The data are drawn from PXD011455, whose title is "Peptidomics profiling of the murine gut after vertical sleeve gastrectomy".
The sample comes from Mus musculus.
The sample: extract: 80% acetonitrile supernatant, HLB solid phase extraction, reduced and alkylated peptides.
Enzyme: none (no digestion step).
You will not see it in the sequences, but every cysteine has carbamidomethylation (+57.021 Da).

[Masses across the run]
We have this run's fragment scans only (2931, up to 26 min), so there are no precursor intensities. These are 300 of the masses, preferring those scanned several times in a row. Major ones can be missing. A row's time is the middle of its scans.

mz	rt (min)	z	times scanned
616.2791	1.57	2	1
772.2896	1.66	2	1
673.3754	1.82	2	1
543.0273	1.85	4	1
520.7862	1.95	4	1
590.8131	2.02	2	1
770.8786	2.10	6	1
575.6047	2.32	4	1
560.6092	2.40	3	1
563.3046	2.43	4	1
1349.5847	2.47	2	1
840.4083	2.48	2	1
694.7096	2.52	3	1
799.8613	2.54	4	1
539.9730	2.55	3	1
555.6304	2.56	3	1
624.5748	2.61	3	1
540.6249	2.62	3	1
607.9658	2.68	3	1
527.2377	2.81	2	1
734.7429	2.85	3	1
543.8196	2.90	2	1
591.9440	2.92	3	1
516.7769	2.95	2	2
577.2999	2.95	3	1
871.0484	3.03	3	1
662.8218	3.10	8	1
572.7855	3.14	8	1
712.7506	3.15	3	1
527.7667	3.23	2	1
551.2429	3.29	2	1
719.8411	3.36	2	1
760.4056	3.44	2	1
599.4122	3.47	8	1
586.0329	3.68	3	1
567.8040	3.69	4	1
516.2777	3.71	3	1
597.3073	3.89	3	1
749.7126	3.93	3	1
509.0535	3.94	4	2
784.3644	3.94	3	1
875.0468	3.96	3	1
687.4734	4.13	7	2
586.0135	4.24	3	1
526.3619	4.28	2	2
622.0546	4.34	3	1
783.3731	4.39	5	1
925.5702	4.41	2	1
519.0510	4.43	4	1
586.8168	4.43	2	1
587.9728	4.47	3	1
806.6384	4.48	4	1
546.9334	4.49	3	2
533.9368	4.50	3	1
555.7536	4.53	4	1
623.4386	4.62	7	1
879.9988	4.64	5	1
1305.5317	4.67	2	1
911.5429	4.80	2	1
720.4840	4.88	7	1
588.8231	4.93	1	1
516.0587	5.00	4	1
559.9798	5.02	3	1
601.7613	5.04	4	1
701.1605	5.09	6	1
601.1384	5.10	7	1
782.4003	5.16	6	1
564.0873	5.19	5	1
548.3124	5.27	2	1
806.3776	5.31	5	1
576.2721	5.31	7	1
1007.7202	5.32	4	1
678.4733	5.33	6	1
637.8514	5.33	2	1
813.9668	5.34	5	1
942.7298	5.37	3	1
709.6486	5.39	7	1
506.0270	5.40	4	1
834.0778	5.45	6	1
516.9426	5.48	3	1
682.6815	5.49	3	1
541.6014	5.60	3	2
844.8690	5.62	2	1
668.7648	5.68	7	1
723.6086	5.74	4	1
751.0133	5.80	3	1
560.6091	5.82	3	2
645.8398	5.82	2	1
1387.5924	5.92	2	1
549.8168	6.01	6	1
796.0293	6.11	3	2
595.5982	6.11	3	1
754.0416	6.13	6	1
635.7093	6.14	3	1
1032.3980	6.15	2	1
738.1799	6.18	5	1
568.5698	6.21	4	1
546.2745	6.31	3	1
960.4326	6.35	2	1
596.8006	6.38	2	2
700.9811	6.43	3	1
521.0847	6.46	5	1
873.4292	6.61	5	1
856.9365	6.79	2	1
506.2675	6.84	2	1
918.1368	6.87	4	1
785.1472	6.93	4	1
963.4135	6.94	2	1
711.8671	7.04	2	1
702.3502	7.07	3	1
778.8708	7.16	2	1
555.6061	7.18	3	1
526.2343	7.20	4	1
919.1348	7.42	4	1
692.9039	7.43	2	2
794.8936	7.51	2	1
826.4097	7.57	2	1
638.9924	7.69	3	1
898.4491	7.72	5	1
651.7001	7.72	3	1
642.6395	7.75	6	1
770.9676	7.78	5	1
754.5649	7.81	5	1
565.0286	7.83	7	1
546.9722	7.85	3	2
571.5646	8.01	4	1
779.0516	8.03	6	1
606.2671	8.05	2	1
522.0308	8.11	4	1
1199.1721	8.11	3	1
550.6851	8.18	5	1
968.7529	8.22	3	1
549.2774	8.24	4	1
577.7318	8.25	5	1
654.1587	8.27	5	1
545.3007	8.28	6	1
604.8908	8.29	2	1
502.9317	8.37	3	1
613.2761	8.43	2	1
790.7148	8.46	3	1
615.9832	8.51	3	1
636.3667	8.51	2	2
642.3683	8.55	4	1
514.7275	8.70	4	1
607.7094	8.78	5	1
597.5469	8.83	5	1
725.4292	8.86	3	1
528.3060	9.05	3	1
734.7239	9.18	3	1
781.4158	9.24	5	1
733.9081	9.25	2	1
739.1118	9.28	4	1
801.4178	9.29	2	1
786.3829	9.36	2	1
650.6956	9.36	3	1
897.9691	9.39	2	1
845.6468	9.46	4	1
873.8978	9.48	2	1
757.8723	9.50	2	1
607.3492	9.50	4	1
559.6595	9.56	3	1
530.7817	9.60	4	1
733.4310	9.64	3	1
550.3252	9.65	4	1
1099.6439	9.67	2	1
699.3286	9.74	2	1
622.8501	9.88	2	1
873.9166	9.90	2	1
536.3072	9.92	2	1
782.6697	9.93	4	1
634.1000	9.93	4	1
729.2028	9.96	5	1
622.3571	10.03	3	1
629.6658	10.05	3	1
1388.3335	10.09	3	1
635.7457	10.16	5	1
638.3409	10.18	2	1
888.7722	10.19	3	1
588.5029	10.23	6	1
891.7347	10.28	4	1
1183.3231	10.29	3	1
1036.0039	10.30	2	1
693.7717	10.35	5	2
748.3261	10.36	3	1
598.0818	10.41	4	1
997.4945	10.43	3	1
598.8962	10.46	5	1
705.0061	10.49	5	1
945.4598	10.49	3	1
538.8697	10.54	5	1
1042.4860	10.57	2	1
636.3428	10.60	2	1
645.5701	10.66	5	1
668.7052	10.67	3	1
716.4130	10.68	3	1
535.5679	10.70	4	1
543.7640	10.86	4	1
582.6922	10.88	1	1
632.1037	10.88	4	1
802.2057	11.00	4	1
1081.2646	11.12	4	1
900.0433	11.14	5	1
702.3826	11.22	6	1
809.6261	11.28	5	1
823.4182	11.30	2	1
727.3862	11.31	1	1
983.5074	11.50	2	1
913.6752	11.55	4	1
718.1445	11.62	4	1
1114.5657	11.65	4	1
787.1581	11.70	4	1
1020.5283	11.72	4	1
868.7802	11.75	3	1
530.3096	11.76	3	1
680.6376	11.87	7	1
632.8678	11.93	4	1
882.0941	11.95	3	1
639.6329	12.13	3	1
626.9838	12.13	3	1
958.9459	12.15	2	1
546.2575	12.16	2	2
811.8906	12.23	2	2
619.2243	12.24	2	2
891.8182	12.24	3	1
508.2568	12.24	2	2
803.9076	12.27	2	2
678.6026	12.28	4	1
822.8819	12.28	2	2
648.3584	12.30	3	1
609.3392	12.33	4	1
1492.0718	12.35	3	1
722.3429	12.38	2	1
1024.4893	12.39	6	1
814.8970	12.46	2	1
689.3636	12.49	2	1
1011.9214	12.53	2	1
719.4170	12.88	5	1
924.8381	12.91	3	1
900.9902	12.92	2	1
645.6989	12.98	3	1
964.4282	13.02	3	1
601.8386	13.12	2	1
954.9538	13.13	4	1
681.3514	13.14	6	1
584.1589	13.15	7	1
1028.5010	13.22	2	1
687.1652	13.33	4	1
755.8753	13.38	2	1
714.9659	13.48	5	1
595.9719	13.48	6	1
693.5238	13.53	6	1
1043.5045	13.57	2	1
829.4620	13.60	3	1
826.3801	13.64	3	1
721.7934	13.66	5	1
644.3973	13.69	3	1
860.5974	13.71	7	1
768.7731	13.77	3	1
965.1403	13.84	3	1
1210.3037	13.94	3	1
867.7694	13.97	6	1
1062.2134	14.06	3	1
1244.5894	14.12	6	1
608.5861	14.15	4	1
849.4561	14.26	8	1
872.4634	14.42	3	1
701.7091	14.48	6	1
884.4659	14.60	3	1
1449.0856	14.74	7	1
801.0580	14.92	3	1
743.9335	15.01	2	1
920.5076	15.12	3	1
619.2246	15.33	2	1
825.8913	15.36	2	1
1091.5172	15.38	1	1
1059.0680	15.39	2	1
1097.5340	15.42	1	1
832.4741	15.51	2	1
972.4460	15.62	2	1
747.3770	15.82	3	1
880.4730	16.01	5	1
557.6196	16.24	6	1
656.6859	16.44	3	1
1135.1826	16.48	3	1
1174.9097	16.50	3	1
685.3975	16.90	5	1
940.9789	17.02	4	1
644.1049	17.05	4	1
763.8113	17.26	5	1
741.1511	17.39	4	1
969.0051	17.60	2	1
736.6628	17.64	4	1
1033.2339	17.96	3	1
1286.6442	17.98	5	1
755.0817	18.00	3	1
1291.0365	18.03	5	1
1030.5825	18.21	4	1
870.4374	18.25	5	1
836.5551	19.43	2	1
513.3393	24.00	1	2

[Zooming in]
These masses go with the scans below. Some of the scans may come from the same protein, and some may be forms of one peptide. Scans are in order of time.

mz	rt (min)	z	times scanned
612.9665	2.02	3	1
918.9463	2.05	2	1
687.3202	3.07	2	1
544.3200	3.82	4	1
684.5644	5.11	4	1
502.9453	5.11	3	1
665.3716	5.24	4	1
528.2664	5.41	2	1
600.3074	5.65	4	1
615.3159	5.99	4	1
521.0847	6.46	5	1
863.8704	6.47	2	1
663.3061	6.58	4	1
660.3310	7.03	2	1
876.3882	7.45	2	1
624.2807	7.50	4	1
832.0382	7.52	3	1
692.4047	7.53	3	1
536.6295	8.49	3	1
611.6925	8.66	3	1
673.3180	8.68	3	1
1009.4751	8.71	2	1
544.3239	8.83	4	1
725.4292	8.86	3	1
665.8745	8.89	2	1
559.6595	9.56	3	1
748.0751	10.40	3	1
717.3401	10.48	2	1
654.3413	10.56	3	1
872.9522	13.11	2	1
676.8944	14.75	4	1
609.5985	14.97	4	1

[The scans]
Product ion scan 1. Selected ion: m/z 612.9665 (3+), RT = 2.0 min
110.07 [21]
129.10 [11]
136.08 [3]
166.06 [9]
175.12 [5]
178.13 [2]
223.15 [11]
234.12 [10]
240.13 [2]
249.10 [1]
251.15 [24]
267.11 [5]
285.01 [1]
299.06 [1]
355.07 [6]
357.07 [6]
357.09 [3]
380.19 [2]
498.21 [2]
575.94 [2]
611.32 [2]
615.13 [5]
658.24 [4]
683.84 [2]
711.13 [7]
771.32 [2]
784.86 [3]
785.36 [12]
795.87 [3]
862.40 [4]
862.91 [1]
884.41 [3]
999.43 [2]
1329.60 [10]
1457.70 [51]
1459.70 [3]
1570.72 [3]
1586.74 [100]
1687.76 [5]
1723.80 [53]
Putative peptide: LHEKSSRDLICYCR
Estimated confidence: 0.99
Also possible: none in contention
Matched peaks:
ion	m/z
immonium H	110.07
immonium Y	136.08
y1	175.12
a2	223.15
int. HE-H2O	249.10
b2	251.15
int. HE	267.11
b3	380.19
y3	498.21
y4	658.24
y5	771.32
y12-H2O 2+	784.86
y12-NH3 2+	785.36
y13 2+	862.40
y6	884.41
y7	999.43
y10	1329.60
y11	1457.70
y12	1586.74
y13	1723.80

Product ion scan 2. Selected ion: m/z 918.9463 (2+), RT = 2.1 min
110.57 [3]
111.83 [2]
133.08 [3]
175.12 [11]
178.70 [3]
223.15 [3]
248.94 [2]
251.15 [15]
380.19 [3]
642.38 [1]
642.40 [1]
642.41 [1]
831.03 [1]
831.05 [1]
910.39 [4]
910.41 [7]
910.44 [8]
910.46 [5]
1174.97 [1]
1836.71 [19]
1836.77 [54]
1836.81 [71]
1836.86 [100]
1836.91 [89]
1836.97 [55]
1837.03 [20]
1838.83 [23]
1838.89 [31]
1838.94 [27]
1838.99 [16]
The same neutral mass as scan 1, in a different charge state and at about the same time. Shared peaks include scan 1's b2, b3 and y1.
Putative peptide: LHEKSSRDLICYCR
Estimated confidence: 0.60
Also possible: none of these (0.40)
Matched peaks:
ion	m/z
y1	175.12
a2	223.15
b2	251.15
b3	380.19
prec-NH3 2+	910.44

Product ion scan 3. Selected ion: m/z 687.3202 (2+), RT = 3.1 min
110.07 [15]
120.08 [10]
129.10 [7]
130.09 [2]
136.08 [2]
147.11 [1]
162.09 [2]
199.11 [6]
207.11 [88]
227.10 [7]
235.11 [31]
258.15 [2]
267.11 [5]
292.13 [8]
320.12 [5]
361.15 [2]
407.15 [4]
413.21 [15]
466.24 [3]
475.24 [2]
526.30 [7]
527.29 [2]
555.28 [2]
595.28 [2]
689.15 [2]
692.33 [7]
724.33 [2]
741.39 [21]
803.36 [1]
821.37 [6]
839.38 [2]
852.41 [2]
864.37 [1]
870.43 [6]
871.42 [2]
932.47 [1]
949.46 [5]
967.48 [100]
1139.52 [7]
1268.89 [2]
Putative peptide: SFGDPEGSALHEK
Estimated confidence: 0.99
Also possible: none in contention
Matched peaks:
ion	m/z
immonium H	110.07
immonium F	120.08
y1-H2O	129.10
y1-NH3	130.09
y1	147.11
int. PE-CO	199.11
a2	207.11
int. PE	227.10
b2	235.11
y2-H2O	258.15
int. HE	267.11
b3	292.13
int. FGD	320.12
b4	407.15
y3	413.21
y9-H2O 2+	475.24
y4	526.30
y7	741.39
y8-H2O	852.41
y8	870.43
y9	967.48
y11	1139.52

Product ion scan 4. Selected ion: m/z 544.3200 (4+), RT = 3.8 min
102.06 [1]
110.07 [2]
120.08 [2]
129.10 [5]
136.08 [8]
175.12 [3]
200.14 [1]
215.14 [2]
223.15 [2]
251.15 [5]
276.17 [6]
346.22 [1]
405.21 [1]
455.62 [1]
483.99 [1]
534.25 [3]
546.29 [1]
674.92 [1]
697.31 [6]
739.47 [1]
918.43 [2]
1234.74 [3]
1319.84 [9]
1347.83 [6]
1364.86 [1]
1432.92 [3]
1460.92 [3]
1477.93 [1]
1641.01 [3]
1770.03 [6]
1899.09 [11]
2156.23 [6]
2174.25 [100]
Putative peptide: LARRGGVKRISGLIYEETR
Estimated confidence: 0.90
Also possible: none in contention
Matched peaks:
ion	m/z
immonium E	102.06
immonium Y	136.08
y1	175.12
y2	276.17
y3	405.21
b13 3+	455.62
y4	534.25
y5	697.31
b14 2+	739.47
b12-NH3	1234.74
b13-NH3	1347.83
b13	1364.86
b14-NH3	1460.92
b14	1477.93
b15	1641.01
b16	1770.03
b17	1899.09
prec	2174.25

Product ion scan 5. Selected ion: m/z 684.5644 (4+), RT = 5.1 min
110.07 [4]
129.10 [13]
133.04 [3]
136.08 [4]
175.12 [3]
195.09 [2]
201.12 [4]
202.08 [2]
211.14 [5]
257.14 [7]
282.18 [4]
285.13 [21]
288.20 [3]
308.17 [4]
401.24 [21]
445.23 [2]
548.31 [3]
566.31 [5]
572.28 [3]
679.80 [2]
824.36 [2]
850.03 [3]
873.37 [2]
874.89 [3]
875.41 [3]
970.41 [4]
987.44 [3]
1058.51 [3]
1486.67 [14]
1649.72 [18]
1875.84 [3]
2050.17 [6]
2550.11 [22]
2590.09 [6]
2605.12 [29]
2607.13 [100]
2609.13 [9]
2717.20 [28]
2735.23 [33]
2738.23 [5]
Putative peptide: KGGCNRGEQVYGTCSGRLLFCCR
Estimated confidence: 0.90
Also possible: none in contention
Matched peaks:
ion	m/z
immonium C(cam)	133.04
immonium Y	136.08
y1	175.12
y14 2+	874.89
b9-NH3	970.41
b9	987.44
y12	1486.67
y13	1649.72
y21	2550.11
y22-NH3	2590.09
y22	2607.13
prec	2735.23

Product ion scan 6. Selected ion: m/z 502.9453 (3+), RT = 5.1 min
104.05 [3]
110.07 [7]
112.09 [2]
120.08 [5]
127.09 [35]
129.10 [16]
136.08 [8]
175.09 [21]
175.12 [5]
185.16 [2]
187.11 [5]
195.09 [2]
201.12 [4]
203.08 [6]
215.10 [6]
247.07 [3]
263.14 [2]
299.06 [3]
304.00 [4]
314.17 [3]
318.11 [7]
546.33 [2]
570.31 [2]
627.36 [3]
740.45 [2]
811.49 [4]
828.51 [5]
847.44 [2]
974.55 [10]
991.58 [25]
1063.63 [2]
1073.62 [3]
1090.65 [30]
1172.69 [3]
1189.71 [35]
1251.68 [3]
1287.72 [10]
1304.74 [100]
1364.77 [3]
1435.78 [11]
Putative peptide: AMDVVYALKRQGR
Estimated confidence: 0.99
Also possible: none in contention
Matched peaks:
ion	m/z
immonium M	104.05
immonium R-NH3	112.09
immonium Y	136.08
a2	175.09
y1	175.12
int. DV-CO	187.11
b2	203.08
int. DV	215.10
int. MD	247.07
int. VY	263.14
int. DVV	314.17
b3	318.11
y5-NH3	627.36
y6-NH3	740.45
y7-NH3	811.49
y7	828.51
y8-NH3	974.55
y8	991.58
y9-NH3	1073.62
y9	1090.65
y10-NH3	1172.69
y10	1189.71
y11-NH3	1287.72
y11	1304.74
y12	1435.78

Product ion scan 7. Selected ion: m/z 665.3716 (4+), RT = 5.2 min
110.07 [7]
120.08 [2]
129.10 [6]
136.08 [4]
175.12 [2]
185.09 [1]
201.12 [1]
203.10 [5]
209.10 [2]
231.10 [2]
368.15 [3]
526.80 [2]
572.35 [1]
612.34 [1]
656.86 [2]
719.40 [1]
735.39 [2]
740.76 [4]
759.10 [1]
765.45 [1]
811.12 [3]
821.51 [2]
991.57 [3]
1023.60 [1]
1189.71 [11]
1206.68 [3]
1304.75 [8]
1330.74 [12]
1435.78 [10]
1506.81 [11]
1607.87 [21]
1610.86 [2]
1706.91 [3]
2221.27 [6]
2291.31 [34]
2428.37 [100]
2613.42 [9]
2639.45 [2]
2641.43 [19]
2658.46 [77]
Compared with scan 6, the neutral mass is about 1151.64 Da heavier. Shared peaks include that scan's y1, y8, y10, y11 and y12.
Putative peptide: TEHAKRKTVTAMDVVYALKRQGR
Estimated confidence: 0.99
Also possible: none in contention
Matched peaks:
ion	m/z
immonium H	110.07
immonium Y	136.08
y1	175.12
int. TV	201.12
a2	203.10
int. HA	209.10
b2	231.10
b3	368.15
b11 2+	612.34
b13 2+	735.39
y19 3+	740.76
y8	991.57
y10	1189.71
y11	1304.75
y12	1435.78
y13	1506.81
y14	1607.87
y15	1706.91
y20	2291.31
y21	2428.37
prec	2658.46

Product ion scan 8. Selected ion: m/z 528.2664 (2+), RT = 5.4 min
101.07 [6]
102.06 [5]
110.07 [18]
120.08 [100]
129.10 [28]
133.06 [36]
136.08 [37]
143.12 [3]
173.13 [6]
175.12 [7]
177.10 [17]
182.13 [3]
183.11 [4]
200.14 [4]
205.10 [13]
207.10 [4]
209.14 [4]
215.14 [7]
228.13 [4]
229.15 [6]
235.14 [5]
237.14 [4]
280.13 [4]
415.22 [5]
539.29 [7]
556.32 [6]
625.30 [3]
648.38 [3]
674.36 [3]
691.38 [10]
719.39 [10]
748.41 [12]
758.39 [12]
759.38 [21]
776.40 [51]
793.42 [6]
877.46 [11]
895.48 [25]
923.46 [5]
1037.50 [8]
Putative peptide: QGRTLYGFGG
Estimated confidence: 0.90
Also possible: none in contention
Matched peaks:
ion	m/z
a1	101.07
immonium F	120.08
y2	133.06
immonium Y	136.08
int. GF-CO	177.10
int. GF	205.10
int. TL	215.14
y3	280.13
b5-NH3	539.29
b5	556.32
a6	691.38
b6	719.39
a7	748.41
b7-H2O	758.39
b7-NH3	759.38
b7	776.40

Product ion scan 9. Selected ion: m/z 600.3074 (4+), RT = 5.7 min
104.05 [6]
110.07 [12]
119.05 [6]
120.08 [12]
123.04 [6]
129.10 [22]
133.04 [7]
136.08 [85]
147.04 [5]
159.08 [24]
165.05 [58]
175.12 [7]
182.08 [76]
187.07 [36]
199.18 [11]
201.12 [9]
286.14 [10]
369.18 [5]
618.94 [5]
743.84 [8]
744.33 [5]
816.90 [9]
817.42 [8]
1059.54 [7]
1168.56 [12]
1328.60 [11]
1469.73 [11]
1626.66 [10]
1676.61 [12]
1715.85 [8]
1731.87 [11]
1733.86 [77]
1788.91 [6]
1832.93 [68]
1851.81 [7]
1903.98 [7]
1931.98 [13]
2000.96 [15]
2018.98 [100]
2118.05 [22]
Putative peptide: DAVTYTEHAKRKTVTAMDVVY
Estimated confidence: 0.90
Also possible: none in contention
Matched peaks:
ion	m/z
immonium M	104.05
immonium H	110.07
immonium Y	136.08
a2	159.08
y1	182.08
b2	187.07
int. VT	201.12
b3	286.14
b4-H2O	369.18
b19 2+	1059.54
b17	1903.98
b18-H2O	2000.96
b18	2018.98
b19	2118.05

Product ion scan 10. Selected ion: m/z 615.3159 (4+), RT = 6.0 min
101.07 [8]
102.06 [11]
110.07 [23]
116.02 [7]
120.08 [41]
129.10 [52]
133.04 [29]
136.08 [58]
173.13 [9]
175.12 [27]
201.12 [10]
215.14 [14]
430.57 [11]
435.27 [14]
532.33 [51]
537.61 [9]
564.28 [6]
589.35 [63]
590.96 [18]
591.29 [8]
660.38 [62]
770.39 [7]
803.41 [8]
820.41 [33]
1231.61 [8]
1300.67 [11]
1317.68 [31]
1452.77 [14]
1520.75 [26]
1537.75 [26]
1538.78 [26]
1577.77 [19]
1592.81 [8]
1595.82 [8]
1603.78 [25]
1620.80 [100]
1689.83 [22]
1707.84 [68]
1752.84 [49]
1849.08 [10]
Putative peptide: KRRCNRGELFYGTCAGPFLR
Estimated confidence: 0.90
Also possible: none in contention
Matched peaks:
ion	m/z
immonium E	102.06
immonium F	120.08
immonium C(cam)	133.04
immonium Y	136.08
y1	175.12
y3	435.27
y4	532.33
y5	589.35
y6	660.38
y7	820.41
b10-NH3	1300.67
b10	1317.68
b12-NH3	1520.75
b13-H2O	1620.80

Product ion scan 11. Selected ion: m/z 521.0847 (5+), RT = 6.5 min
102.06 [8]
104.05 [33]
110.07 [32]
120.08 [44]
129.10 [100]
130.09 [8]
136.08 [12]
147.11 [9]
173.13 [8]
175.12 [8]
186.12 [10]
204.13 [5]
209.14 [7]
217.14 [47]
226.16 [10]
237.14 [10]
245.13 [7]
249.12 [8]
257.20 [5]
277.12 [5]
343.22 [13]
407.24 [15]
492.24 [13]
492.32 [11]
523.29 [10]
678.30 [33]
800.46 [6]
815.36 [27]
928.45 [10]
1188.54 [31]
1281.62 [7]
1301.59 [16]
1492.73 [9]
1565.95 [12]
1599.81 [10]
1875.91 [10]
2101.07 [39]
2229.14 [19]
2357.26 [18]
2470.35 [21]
Putative peptide: MLKKPKFELGKLMELHGEGGSSGK
Estimated confidence: 0.99
Also possible: none in contention
Matched peaks:
ion	m/z
immonium E	102.06
immonium M	104.05
immonium H	110.07
immonium F	120.08
y1-H2O	129.10
y1-NH3	130.09
y1	147.11
y2-H2O	186.12
y2	204.13
a2	217.14
int. KP	226.16
b2	245.13
int. FE-CO	249.12
int. KK	257.20
int. FE	277.12
y6	492.24
y8	678.30
y9	815.36
y10	928.45
y12	1188.54
y16	1599.81
y18	1875.91
y20	2101.07
y22	2357.26
y23	2470.35

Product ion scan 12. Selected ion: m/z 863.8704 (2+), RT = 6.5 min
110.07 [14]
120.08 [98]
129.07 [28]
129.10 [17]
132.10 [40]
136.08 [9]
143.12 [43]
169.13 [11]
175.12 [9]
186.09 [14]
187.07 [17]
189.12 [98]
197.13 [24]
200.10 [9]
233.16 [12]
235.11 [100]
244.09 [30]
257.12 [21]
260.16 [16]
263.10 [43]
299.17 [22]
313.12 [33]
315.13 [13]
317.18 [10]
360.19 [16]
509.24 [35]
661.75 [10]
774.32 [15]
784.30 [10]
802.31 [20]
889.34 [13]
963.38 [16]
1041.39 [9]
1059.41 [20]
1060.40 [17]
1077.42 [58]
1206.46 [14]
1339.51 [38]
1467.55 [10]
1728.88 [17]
Putative peptide: DFNSNSHSSTFDAGAGI
Estimated confidence: 0.99
Also possible: none in contention
Matched peaks:
ion	m/z
immonium H	110.07
immonium F	120.08
int. AG	129.07
y1	132.10
int. GAG	186.09
int. DA	187.07
y2	189.12
int. AGA	200.10
a2	235.11
int. DAG	244.09
int. AGAG	257.12
y3	260.16
b2	263.10
y4-H2O	299.17
int. DAGA	315.13
y4	317.18
b12-NH3 2+	661.75
a7	774.32
b7-H2O	784.30
b7	802.31
b8	889.34
b10-H2O	1059.41
b10-NH3	1060.40
b10	1077.42
b12	1339.51

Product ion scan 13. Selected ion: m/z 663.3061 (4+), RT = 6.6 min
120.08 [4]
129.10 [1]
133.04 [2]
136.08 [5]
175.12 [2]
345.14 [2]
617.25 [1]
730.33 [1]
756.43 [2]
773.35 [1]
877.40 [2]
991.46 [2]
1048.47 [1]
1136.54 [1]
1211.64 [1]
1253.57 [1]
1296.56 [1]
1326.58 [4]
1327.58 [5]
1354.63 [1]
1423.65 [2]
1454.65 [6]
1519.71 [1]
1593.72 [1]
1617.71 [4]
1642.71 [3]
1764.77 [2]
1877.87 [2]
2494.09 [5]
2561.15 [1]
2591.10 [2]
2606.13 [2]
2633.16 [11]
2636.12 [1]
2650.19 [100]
Putative peptide: RCNRGELFYGTCAGPFLRCCR
Estimated confidence: 0.99
Also possible: none in contention
Matched peaks:
ion	m/z
immonium F	120.08
immonium C(cam)	133.04
immonium Y	136.08
y1	175.12
b6	773.35
y7-NH3	991.46
y8-NH3	1048.47
y9	1136.54
b10	1253.57
y10	1296.56
b11	1354.63
y12	1454.65
y13	1617.71
b14	1642.71
y14	1764.77
y15	1877.87
y20	2494.09
prec	2650.19

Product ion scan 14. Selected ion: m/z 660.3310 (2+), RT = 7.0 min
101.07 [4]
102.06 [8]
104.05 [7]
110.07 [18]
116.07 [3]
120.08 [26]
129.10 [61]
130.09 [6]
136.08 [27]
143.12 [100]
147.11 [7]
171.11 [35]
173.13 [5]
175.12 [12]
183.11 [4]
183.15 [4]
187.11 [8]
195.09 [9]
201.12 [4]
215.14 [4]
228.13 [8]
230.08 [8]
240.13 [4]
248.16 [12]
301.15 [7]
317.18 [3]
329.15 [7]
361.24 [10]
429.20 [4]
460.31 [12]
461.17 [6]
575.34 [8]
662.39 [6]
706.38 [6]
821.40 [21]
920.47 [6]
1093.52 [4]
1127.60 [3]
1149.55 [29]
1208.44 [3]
Putative peptide: AVGGDVDMDVLTK
Estimated confidence: 0.99
Also possible: none in contention
Matched peaks:
ion	m/z
immonium M	104.05
y1-H2O	129.10
y1-NH3	130.09
a2	143.12
y1	147.11
b2	171.11
int. LT	215.14
b3	228.13
int. GGD	230.08
y2	248.16
int. VGGD	329.15
y3	361.24
y4	460.31
int. DVDM	461.17
y5	575.34
y6	706.38
y7	821.40
y8	920.47
y11	1149.55

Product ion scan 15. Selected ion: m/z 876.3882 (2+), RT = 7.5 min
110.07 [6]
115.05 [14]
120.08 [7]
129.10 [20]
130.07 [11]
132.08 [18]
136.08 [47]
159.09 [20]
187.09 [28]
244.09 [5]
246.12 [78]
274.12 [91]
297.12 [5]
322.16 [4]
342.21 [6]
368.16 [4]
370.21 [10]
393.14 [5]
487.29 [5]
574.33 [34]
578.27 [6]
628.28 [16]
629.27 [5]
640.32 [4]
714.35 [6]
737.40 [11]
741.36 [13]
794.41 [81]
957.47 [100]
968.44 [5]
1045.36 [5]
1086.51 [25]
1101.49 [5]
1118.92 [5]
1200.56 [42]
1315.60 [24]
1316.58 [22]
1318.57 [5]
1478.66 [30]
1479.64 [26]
Putative peptide: SWYDNEYGYSNRVV
Estimated confidence: 0.99
Also possible: none in contention
Matched peaks:
ion	m/z
immonium Y	136.08
immonium W	159.09
int. NE	244.09
a2	246.12
b2	274.12
int. YDN	393.14
y4	487.29
y5	574.33
y6	737.40
y7	794.41
y8	957.47
y9	1086.51
y10	1200.56
y11	1315.60
y12	1478.66

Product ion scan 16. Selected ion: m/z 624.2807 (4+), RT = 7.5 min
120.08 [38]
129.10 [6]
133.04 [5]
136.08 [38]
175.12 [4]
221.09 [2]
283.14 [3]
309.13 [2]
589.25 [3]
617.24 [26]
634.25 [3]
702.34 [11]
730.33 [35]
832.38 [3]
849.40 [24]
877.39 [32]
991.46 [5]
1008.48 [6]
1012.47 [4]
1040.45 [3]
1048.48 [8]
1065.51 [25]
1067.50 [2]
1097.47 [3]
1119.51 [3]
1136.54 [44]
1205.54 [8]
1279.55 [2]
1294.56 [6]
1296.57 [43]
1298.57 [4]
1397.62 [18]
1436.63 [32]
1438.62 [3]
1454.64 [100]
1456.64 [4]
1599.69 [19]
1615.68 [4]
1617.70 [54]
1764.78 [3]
Compared with scan 13, the neutral mass is about 156.10 Da lighter. Shared peaks include scan 13's y1, y9, y10, y12, y13 and y14. Moved by the same mass: scan 13's b6 to 617.24 (b5 here), b10 to 1097.47 (b9 here).
Putative peptide: CNRGELFYGTCAGPFLRCCR
Estimated confidence: 0.99
Also possible: none in contention
Matched peaks:
ion	m/z
immonium F	120.08
a1	133.04
immonium Y	136.08
y1	175.12
int. YG	221.09
b5 2+	309.13
a5	589.25
b5	617.24
y4-NH3	634.25
b6	730.33
a7	849.40
b7	877.39
y7-NH3	991.46
y7	1008.48
a8	1012.47
b8	1040.45
y8-NH3	1048.48
y8	1065.51
b9	1097.47
y9-NH3	1119.51
y9	1136.54
y10-NH3	1279.55
y10	1296.57
y11	1397.62
y12-H2O	1436.63
y12	1454.64
y13-H2O	1599.69
y13	1617.70
y14	1764.78

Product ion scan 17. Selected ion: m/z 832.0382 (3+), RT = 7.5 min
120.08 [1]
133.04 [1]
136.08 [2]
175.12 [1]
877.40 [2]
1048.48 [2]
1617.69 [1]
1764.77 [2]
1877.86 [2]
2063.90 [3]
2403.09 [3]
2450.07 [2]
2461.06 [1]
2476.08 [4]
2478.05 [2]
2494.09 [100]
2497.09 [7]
Same neutral mass as scan 16, at another charge and at about the same time. Recurring here: that scan's b7, y1, y13 and y14.
Putative peptide: CNRGELFYGTCAGPFLRCCR
Estimated confidence: 0.90
Also possible: none in contention
Matched peaks:
ion	m/z
immonium F	120.08
a1	133.04
immonium Y	136.08
y1	175.12
b7	877.40
y8-NH3	1048.48
y13	1617.69
y14	1764.77
y15	1877.86
y17	2063.90
prec	2494.09

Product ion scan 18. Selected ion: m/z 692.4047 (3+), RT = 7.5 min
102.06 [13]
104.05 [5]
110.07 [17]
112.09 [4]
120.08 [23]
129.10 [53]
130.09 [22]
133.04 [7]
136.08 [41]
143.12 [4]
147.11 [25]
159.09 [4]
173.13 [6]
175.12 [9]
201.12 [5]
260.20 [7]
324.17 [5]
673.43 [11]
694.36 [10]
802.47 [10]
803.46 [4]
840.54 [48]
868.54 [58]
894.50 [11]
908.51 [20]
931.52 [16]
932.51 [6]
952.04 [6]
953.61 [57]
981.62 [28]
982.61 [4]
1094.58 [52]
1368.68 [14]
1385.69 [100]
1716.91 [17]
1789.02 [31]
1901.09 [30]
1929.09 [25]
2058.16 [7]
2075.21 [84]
Putative peptide: GGVKRISGLIYEETRGVLK
Estimated confidence: 0.90
Also possible: none in contention
Matched peaks:
ion	m/z
immonium E	102.06
immonium R-NH3	112.09
y1-H2O	129.10
y1-NH3	130.09
immonium Y	136.08
y1	147.11
y2	260.20
y6	673.43
y7	802.47
a9	840.54
b9	868.54
b17 2+	908.51
y8	931.52
b10	981.62
y9	1094.58
a18	1901.09
b18	1929.09
prec	2075.21

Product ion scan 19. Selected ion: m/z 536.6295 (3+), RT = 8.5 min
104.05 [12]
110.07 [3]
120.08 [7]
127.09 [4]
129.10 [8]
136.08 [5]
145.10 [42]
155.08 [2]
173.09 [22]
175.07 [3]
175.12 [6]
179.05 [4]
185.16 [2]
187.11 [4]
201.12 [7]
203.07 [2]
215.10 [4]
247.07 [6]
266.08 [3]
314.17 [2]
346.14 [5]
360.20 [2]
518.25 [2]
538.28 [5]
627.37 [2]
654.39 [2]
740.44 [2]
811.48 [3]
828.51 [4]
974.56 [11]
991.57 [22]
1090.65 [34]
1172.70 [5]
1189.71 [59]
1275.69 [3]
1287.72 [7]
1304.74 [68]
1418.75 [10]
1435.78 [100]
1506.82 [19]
Relative to scan 6, this peptide measures about 101.05 Da heavier. Shared peaks include that scan's y1, y7, y8, y9, y10, y11 and y12.
Putative peptide: TAMDVVYALKRQGR
Estimated confidence: 0.99
Also possible: none in contention
Matched peaks:
ion	m/z
immonium M	104.05
immonium Y	136.08
a2	145.10
b2-H2O	155.08
b2	173.09
y1	175.12
int. DV-CO	187.11
int. DV	215.10
int. MD	247.07
int. DVV	314.17
int. MDV	346.14
y3	360.20
b10-NH3 2+	538.28
y5-NH3	627.37
y6-NH3	740.44
y7-NH3	811.48
y7	828.51
y8-NH3	974.56
y8	991.57
y9	1090.65
y10-NH3	1172.70
y10	1189.71
y11-NH3	1287.72
y11	1304.74
y12-NH3	1418.75
y12	1435.78
y13	1506.82

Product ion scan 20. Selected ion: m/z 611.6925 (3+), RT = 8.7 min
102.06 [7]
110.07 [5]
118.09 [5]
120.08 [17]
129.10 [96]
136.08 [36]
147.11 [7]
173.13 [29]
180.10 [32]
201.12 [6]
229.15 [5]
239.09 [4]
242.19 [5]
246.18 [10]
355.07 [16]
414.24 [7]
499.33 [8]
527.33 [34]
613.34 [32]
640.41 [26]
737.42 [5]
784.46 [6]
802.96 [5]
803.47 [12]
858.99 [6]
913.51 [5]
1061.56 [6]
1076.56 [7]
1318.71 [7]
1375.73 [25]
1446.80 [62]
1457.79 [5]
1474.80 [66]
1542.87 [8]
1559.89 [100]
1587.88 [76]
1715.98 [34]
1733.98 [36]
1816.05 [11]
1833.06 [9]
Putative peptide: RISGLIYEETRGVLKV
Estimated confidence: 0.99
Also possible: none in contention
Matched peaks:
ion	m/z
immonium E	102.06
y1	118.09
immonium Y	136.08
int. IS-CO	173.13
int. IS	201.12
y2-NH3	229.15
int. LK	242.19
y2	246.18
b4	414.24
a5	499.33
b5	527.33
b6	640.41
b7	803.47
b9	1061.56
b11	1318.71
b12	1375.73
a13	1446.80
b13	1474.80
a14	1559.89
b14	1587.88
b15	1715.98
prec	1833.06

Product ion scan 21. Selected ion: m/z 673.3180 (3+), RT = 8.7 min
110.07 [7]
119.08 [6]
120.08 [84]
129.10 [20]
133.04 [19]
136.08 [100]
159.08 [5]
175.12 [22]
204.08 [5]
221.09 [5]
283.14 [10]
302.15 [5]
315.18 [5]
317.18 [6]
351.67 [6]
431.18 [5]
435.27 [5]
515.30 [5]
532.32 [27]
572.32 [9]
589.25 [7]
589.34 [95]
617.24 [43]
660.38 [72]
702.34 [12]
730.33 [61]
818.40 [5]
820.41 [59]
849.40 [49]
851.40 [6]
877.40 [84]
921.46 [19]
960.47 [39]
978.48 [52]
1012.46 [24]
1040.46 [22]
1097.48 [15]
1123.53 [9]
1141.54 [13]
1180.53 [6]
Compared with scan 10, the neutral mass is about 440.30 Da lighter. The peaks in common include that scan's y1, y3, y4, y5, y6 and y7. Moved by the same mass: scan 10's b10 to 877.40 (b7 here).
Putative peptide: CNRGELFYGTCAGPFLR
Estimated confidence: 0.99
Also possible: none in contention
Matched peaks:
ion	m/z
immonium F	120.08
a1	133.04
immonium Y	136.08
int. GT	159.08
y1	175.12
int. YG	221.09
int. GPF	302.15
b3	431.18
y3	435.27
y4-NH3	515.30
y4	532.32
y5-NH3	572.32
y5	589.34
b5	617.24
y6	660.38
a6	702.34
b6	730.33
y7	820.41
a7	849.40
b7	877.40
y8	921.46
y9-H2O	960.47
y9	978.48
a8	1012.46
b8	1040.46
b9	1097.48
y10-H2O	1123.53
y10	1141.54
b10-H2O	1180.53

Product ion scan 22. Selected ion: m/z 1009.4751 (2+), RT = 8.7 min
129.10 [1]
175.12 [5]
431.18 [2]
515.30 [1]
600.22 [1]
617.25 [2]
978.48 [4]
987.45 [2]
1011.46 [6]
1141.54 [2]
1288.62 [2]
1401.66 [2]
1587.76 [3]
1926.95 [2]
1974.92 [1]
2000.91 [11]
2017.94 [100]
Same neutral mass as scan 21, at another charge and at about the same time. The peaks in common include scan 21's b3, b5, y1, y9 and y10.
Putative peptide: CNRGELFYGTCAGPFLR
Estimated confidence: 0.90
Also possible: none in contention
Matched peaks:
ion	m/z
y1	175.12
b3	431.18
y4-NH3	515.30
b5-NH3	600.22
b5	617.25
y9	978.48
y10	1141.54
y11	1288.62
y14	1587.76
prec	2017.94

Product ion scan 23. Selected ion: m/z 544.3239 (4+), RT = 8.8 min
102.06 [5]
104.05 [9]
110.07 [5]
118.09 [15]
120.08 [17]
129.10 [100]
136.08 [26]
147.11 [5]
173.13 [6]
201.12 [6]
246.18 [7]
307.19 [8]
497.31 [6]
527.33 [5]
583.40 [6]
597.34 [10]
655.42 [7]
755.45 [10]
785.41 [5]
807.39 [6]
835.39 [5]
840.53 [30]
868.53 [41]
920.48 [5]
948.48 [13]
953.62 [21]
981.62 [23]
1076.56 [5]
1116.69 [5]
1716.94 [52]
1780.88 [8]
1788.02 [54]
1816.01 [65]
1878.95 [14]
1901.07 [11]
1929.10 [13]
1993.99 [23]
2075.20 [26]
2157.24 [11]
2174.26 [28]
Against scan 18, the neutral mass is about 99.07 Da heavier. Recurring here: that scan's b9, b10 and b18. Moved by the same mass: that scan's y1 to 246.18 (y2 here).
Putative peptide: GGVKRISGLIYEETRGVLKV
Estimated confidence: 0.90
Also possible: none in contention
Matched peaks:
ion	m/z
immonium E	102.06
y1	118.09
immonium Y	136.08
y2	246.18
y10 2+	597.34
b8	755.45
b9	868.53
b10	981.62
b16	1716.94
a17	1788.02
b17	1816.01
b18	1929.10
prec	2174.26

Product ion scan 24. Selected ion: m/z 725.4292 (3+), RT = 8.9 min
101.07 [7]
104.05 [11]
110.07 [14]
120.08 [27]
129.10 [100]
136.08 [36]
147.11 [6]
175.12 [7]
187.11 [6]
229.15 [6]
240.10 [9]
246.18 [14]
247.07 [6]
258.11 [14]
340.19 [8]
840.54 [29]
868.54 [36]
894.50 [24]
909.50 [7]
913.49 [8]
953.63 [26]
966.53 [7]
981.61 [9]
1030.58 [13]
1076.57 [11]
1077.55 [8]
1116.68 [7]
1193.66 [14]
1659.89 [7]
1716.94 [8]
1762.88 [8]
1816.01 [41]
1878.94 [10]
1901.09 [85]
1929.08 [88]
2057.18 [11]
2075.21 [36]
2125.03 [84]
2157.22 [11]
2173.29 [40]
Same neutral mass as scan 23, at another charge and at about the same time. The peaks in common include scan 23's b9, b10, b16, b17, b18 and y2.
Putative peptide: GGVKRISGLIYEETRGVLKV
Estimated confidence: 0.90
Also possible: none in contention
Matched peaks:
ion	m/z
immonium Y	136.08
y2-NH3	229.15
y2	246.18
a9	840.54
b9	868.54
a10	953.63
b10	981.61
y9	1030.58
y10	1193.66
b15	1659.89
b16	1716.94
b17	1816.01
a18	1901.09
b18	1929.08
b19	2057.18

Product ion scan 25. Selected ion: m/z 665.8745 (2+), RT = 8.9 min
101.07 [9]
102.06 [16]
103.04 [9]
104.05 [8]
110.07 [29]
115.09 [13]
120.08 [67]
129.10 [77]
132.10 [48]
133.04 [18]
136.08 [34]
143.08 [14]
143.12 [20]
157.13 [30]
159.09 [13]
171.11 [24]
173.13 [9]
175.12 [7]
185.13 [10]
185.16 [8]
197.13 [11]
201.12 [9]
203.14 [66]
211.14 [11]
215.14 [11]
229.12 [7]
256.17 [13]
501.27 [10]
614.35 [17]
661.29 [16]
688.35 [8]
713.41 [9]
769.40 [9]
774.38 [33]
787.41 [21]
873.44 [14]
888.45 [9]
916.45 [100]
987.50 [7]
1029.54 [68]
Putative peptide: AAICSGKVEIVAI
Estimated confidence: 0.99
Also possible: none in contention
Matched peaks:
ion	m/z
immonium E	102.06
a2	115.09
y1	132.10
immonium C(cam)	133.04
b2	143.08
y2-H2O	185.13
y2	203.14
b3	256.17
b7	688.35
b8-H2O	769.40
b8	787.41
b9	916.45
b10	1029.54

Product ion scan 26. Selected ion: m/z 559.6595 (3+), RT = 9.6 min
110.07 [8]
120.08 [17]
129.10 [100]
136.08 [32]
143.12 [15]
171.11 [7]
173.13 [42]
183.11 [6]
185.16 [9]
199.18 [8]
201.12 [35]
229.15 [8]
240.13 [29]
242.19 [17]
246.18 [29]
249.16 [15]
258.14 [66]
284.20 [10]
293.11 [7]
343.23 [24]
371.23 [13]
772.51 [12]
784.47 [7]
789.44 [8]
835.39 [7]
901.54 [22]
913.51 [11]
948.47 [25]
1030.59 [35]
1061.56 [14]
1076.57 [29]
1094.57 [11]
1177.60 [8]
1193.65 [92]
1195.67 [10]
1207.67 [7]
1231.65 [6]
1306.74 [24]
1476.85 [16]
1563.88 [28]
Relative to scan 20, this peptide measures about 156.10 Da lighter. Recurring here: that scan's y2. Moved by the same mass: scan 20's b4 to 258.14 (b3 here), b5 to 371.23 (b4 here).
Putative peptide: ISGLIYEETRGVLKV
Estimated confidence: 0.99
Also possible: none in contention
Matched peaks:
ion	m/z
immonium Y	136.08
int. GL-CO	143.12
int. GL	171.11
a2	173.13
b2-H2O	183.11
b2	201.12
y2-NH3	229.15
b3-H2O	240.13
int. LK	242.19
y2	246.18
b3	258.14
int. GLI	284.20
int. YE	293.11
a4	343.23
b4	371.23
y7	772.51
y8	901.54
y9	1030.59
y10	1193.65
y11	1306.74
y13	1476.85
y14	1563.88

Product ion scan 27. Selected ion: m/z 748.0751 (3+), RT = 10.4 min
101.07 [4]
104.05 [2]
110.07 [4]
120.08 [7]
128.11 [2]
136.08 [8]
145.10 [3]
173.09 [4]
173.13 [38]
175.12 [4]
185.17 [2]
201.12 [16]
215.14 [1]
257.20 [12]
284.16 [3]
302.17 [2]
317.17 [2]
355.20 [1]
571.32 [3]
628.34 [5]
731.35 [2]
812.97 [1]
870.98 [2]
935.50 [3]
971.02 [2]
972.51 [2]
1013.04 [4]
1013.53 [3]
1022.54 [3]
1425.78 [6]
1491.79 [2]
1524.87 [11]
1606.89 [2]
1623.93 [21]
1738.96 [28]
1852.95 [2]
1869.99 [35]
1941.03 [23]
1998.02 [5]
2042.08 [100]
Putative peptide: TVTAMDVVYALKRQGRTLYG
Estimated confidence: 0.90
Also possible: none in contention
Matched peaks:
ion	m/z
immonium Q	101.07
immonium M	104.05
immonium Y	136.08
int. TA-CO	145.10
int. TA	173.09
a2	173.13
b2	201.12
int. TL	215.14
b3-H2O	284.16
b3	302.17
b4-H2O	355.20
y16 2+	935.50
y17 2+	971.02
y18-NH3 2+	1013.04
y13	1524.87
y14-NH3	1606.89
y14	1623.93
y15	1738.96
y16	1869.99
y17	1941.03
y18	2042.08

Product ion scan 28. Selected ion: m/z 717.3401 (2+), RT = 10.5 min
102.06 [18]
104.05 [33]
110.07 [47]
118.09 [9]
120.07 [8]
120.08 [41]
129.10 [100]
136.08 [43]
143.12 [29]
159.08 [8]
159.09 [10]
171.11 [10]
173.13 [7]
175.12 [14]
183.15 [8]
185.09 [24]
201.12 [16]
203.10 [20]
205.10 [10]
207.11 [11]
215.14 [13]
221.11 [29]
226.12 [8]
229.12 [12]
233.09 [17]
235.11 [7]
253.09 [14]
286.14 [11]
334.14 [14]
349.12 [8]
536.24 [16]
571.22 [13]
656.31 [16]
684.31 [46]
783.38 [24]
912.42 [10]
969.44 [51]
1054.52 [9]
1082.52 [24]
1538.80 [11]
Putative peptide: HDNFGIVEGLMTT
Estimated confidence: 0.99
Also possible: none in contention
Matched peaks:
ion	m/z
y1-H2O	102.06
immonium M	104.05
immonium H	110.07
y1	120.07
immonium F	120.08
int. GI-CO	143.12
int. GI	171.11
int. VE-CO	201.12
y2-H2O	203.10
int. MT-CO	205.10
y2	221.11
int. VE	229.12
int. MT	233.09
b2	253.09
int. VEG	286.14
y3-H2O	334.14
b3-H2O	349.12
b5	571.22
b6	684.31
b7	783.38
b8	912.42
b9	969.44
b10	1082.52

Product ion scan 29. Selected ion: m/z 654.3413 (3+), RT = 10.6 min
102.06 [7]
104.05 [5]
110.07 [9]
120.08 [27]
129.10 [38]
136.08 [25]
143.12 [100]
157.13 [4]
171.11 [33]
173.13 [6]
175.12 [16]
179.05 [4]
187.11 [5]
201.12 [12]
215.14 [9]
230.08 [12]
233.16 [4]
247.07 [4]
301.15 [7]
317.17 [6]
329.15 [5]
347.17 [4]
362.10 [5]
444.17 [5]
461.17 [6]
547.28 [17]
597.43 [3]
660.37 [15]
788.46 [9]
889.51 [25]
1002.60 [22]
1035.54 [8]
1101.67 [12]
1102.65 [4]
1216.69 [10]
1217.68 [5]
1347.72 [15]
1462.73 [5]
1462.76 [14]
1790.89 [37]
Against scan 14, this peptide measures about 641.35 Da heavier. Recurring here: scan 14's b2. Shifted by that mass: that scan's y1 to 788.46 (y7 here), y2 to 889.51 (y8 here), y3 to 1002.60 (y9 here), y4 to 1101.67 (y10 here), y5 to 1216.69 (y11 here).
Putative peptide: AVGGDVDMDVLTKISLGDR
Estimated confidence: 0.99
Also possible: none in contention
Matched peaks:
ion	m/z
immonium M	104.05
a2	143.12
b2	171.11
int. IS-CO	173.13
y1	175.12
int. IS	201.12
int. LT	215.14
int. GGD	230.08
int. DM	247.07
int. VGGD	329.15
y3	347.17
int. DMD	362.10
int. DVDM	461.17
y5	547.28
y6	660.37
y7	788.46
y8	889.51
y9	1002.60
y10	1101.67
y11	1216.69
y12	1347.72
y13	1462.76
y17	1790.89

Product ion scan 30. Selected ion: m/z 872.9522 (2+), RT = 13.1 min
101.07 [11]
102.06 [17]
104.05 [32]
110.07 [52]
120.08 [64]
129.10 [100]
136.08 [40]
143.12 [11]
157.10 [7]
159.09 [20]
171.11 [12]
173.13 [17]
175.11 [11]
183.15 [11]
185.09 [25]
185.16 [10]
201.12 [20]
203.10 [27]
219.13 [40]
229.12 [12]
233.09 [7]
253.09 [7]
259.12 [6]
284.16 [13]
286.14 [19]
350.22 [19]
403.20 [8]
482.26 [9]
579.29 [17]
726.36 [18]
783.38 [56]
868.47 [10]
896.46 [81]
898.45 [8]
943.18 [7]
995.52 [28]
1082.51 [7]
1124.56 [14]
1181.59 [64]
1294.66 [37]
Putative peptide: VIHDNFGIVEGLMTTV
Estimated confidence: 0.99
Also possible: none in contention
Matched peaks:
ion	m/z
immonium E	102.06
immonium M	104.05
immonium H	110.07
immonium F	120.08
int. GI-CO	143.12
int. GI	171.11
int. TT-CO	175.11
int. TT-H2O	185.09
a2	185.16
y2-H2O	201.12
int. TT	203.10
y2	219.13
int. VE	229.12
int. MT	233.09
int. HD	253.09
int. VEG	286.14
b3	350.22
int. GLMT	403.20
b5	579.29
b6	726.36
b7	783.38
a8	868.47
b8	896.46
b9	995.52
b11	1181.59

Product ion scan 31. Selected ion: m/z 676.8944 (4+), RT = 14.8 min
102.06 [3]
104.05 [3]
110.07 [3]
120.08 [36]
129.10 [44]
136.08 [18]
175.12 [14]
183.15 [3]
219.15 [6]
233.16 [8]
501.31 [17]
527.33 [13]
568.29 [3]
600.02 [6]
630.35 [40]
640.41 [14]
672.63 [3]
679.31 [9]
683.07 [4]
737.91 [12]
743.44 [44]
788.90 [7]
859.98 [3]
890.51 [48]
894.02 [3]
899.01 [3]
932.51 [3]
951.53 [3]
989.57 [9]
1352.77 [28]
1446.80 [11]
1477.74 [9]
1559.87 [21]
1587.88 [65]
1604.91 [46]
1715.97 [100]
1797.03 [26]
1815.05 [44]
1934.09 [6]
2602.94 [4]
Compared with scan 20, the neutral mass is about 871.49 Da heavier. The peaks in common include scan 20's b5, b6, b14 and b15. Shifted by that mass: that scan's y1 to 989.57 (y8 here).
Putative peptide: RISGLIYEETRGVLKVFLENVIR
Estimated confidence: 0.99
Also possible: none in contention
Matched peaks:
ion	m/z
immonium E	102.06
immonium F	120.08
immonium Y	136.08
y1	175.12
y4	501.31
b5	527.33
y5	630.35
b6	640.41
prec-NH3 4+	672.63
b13 2+	737.91
y6	743.44
y7	890.51
b16-H2O 2+	899.01
b8	932.51
y16 2+	951.53
y8	989.57
prec 2+	1352.77
b14	1587.88
b15	1715.97
b16-H2O	1797.03
b16	1815.05

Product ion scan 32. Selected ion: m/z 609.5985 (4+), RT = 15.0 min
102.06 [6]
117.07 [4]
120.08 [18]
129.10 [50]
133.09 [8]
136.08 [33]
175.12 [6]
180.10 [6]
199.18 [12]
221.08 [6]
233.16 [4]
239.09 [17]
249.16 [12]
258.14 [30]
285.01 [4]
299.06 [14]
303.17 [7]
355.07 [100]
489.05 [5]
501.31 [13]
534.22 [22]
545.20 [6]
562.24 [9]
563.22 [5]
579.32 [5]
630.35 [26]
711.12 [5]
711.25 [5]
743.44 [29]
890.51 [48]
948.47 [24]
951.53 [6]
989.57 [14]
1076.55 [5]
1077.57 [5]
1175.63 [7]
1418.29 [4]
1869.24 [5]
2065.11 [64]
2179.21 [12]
Relative to scan 31, this peptide measures about 269.18 Da lighter. Shared peaks include that scan's y1, y4, y5, y6, y7, y8 and y16 2+. Moved by the same mass: that scan's b5 to 258.14 (b3 here).
Putative peptide: SGLIYEETRGVLKVFLENVIR
Estimated confidence: 0.90
Also possible: none in contention
Matched peaks:
ion	m/z
immonium E	102.06
a2	117.07
immonium F	120.08
immonium Y	136.08
y1	175.12
b3	258.14
y4	501.31
y5	630.35
y6	743.44
y7	890.51
y16 2+	951.53
y8	989.57
y17	2065.11

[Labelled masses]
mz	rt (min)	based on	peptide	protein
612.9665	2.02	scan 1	LHEKSSRDLICYCR	Defa20
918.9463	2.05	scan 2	LHEKSSRDLICYCR (uncertain)	Defa20, if the peptide is right
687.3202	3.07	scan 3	SFGDPEGSALHEK	Defa20
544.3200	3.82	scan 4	LARRGGVKRISGLIYEETR	H4c1
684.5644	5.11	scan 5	KGGCNRGEQVYGTCSGRLLFCCR	Defa20
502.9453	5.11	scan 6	AMDVVYALKRQGR	H4c1
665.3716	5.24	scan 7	TEHAKRKTVTAMDVVYALKRQGR	H4c1
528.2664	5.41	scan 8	QGRTLYGFGG	H4c1
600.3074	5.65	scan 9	DAVTYTEHAKRKTVTAMDVVY	H4c1
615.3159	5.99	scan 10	KRRCNRGELFYGTCAGPFLR	Defa22
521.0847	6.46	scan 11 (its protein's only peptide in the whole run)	MLKKPKFELGKLMELHGEGGSSGK	Rps3a (rests on one peptide)
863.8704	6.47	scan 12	DFNSNSHSSTFDAGAGI	Gapdh
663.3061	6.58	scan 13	RCNRGELFYGTCAGPFLRCCR	Defa22 (or a close relative)
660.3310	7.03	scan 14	AVGGDVDMDVLTK	Col6a2
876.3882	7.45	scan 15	SWYDNEYGYSNRVV	Gapdh
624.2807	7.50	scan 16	CNRGELFYGTCAGPFLRCCR	Defa22 (or a close relative)
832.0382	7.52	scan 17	CNRGELFYGTCAGPFLRCCR	Defa22 (or a close relative)
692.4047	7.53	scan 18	GGVKRISGLIYEETRGVLK	H4c1
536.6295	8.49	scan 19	TAMDVVYALKRQGR	H4c1
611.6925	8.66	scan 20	RISGLIYEETRGVLKV	H4c1
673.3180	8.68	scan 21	CNRGELFYGTCAGPFLR	Defa22 (or a close relative)
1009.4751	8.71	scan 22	CNRGELFYGTCAGPFLR	Defa22 (or a close relative)
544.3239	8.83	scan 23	GGVKRISGLIYEETRGVLKV	H4c1
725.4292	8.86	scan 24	GGVKRISGLIYEETRGVLKV	H4c1
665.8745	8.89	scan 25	AAICSGKVEIVAI	Gapdh
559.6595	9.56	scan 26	ISGLIYEETRGVLKV	H4c1
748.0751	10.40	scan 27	TVTAMDVVYALKRQGRTLYG	H4c1
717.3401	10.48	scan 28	HDNFGIVEGLMTT	Gapdh
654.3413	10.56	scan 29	AVGGDVDMDVLTKISLGDR	Col6a2
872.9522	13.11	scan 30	VIHDNFGIVEGLMTTV	Gapdh
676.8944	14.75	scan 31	RISGLIYEETRGVLKVFLENVIR	H4c1
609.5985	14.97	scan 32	SGLIYEETRGVLKVFLENVIR	H4c1

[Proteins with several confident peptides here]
- Scans 1, 3 and 5: 3 peptides of Alpha-defensin 20 (Defa20, Q45VN2). These scans cover residues 45-90 of its 95 residues. Scan 2 may belong here too.
- Scans 4, 6, 7, 8, 9, 18, 19, 20, 23, 24, 26, 27, 31 and 32: 13 peptides of Histone H4 (H4c1, P62806). These scans cover residues 38-103 of its 103 residues.
- Scans 10, 13, 16, 17, 21 and 22: 4 peptides of Alpha-defensin 22 (Defa22, Q8C1N8). These scans cover residues 68-90 of its 93 residues. 3 of the peptides could also come from a close relative.
- Scans 12, 15, 25, 28 and 30: 5 peptides of Glyceraldehyde-3-phosphate dehydrogenase (Gapdh, P16858). These scans cover residues 19-31, 161-176, 283-299 and 310-323 of its 333 residues.
- Scans 14 and 29: 2 peptides of Collagen alpha-2(VI) chain (Col6a2, Q02788). These scans cover residues 990-1008 of its 1034 residues.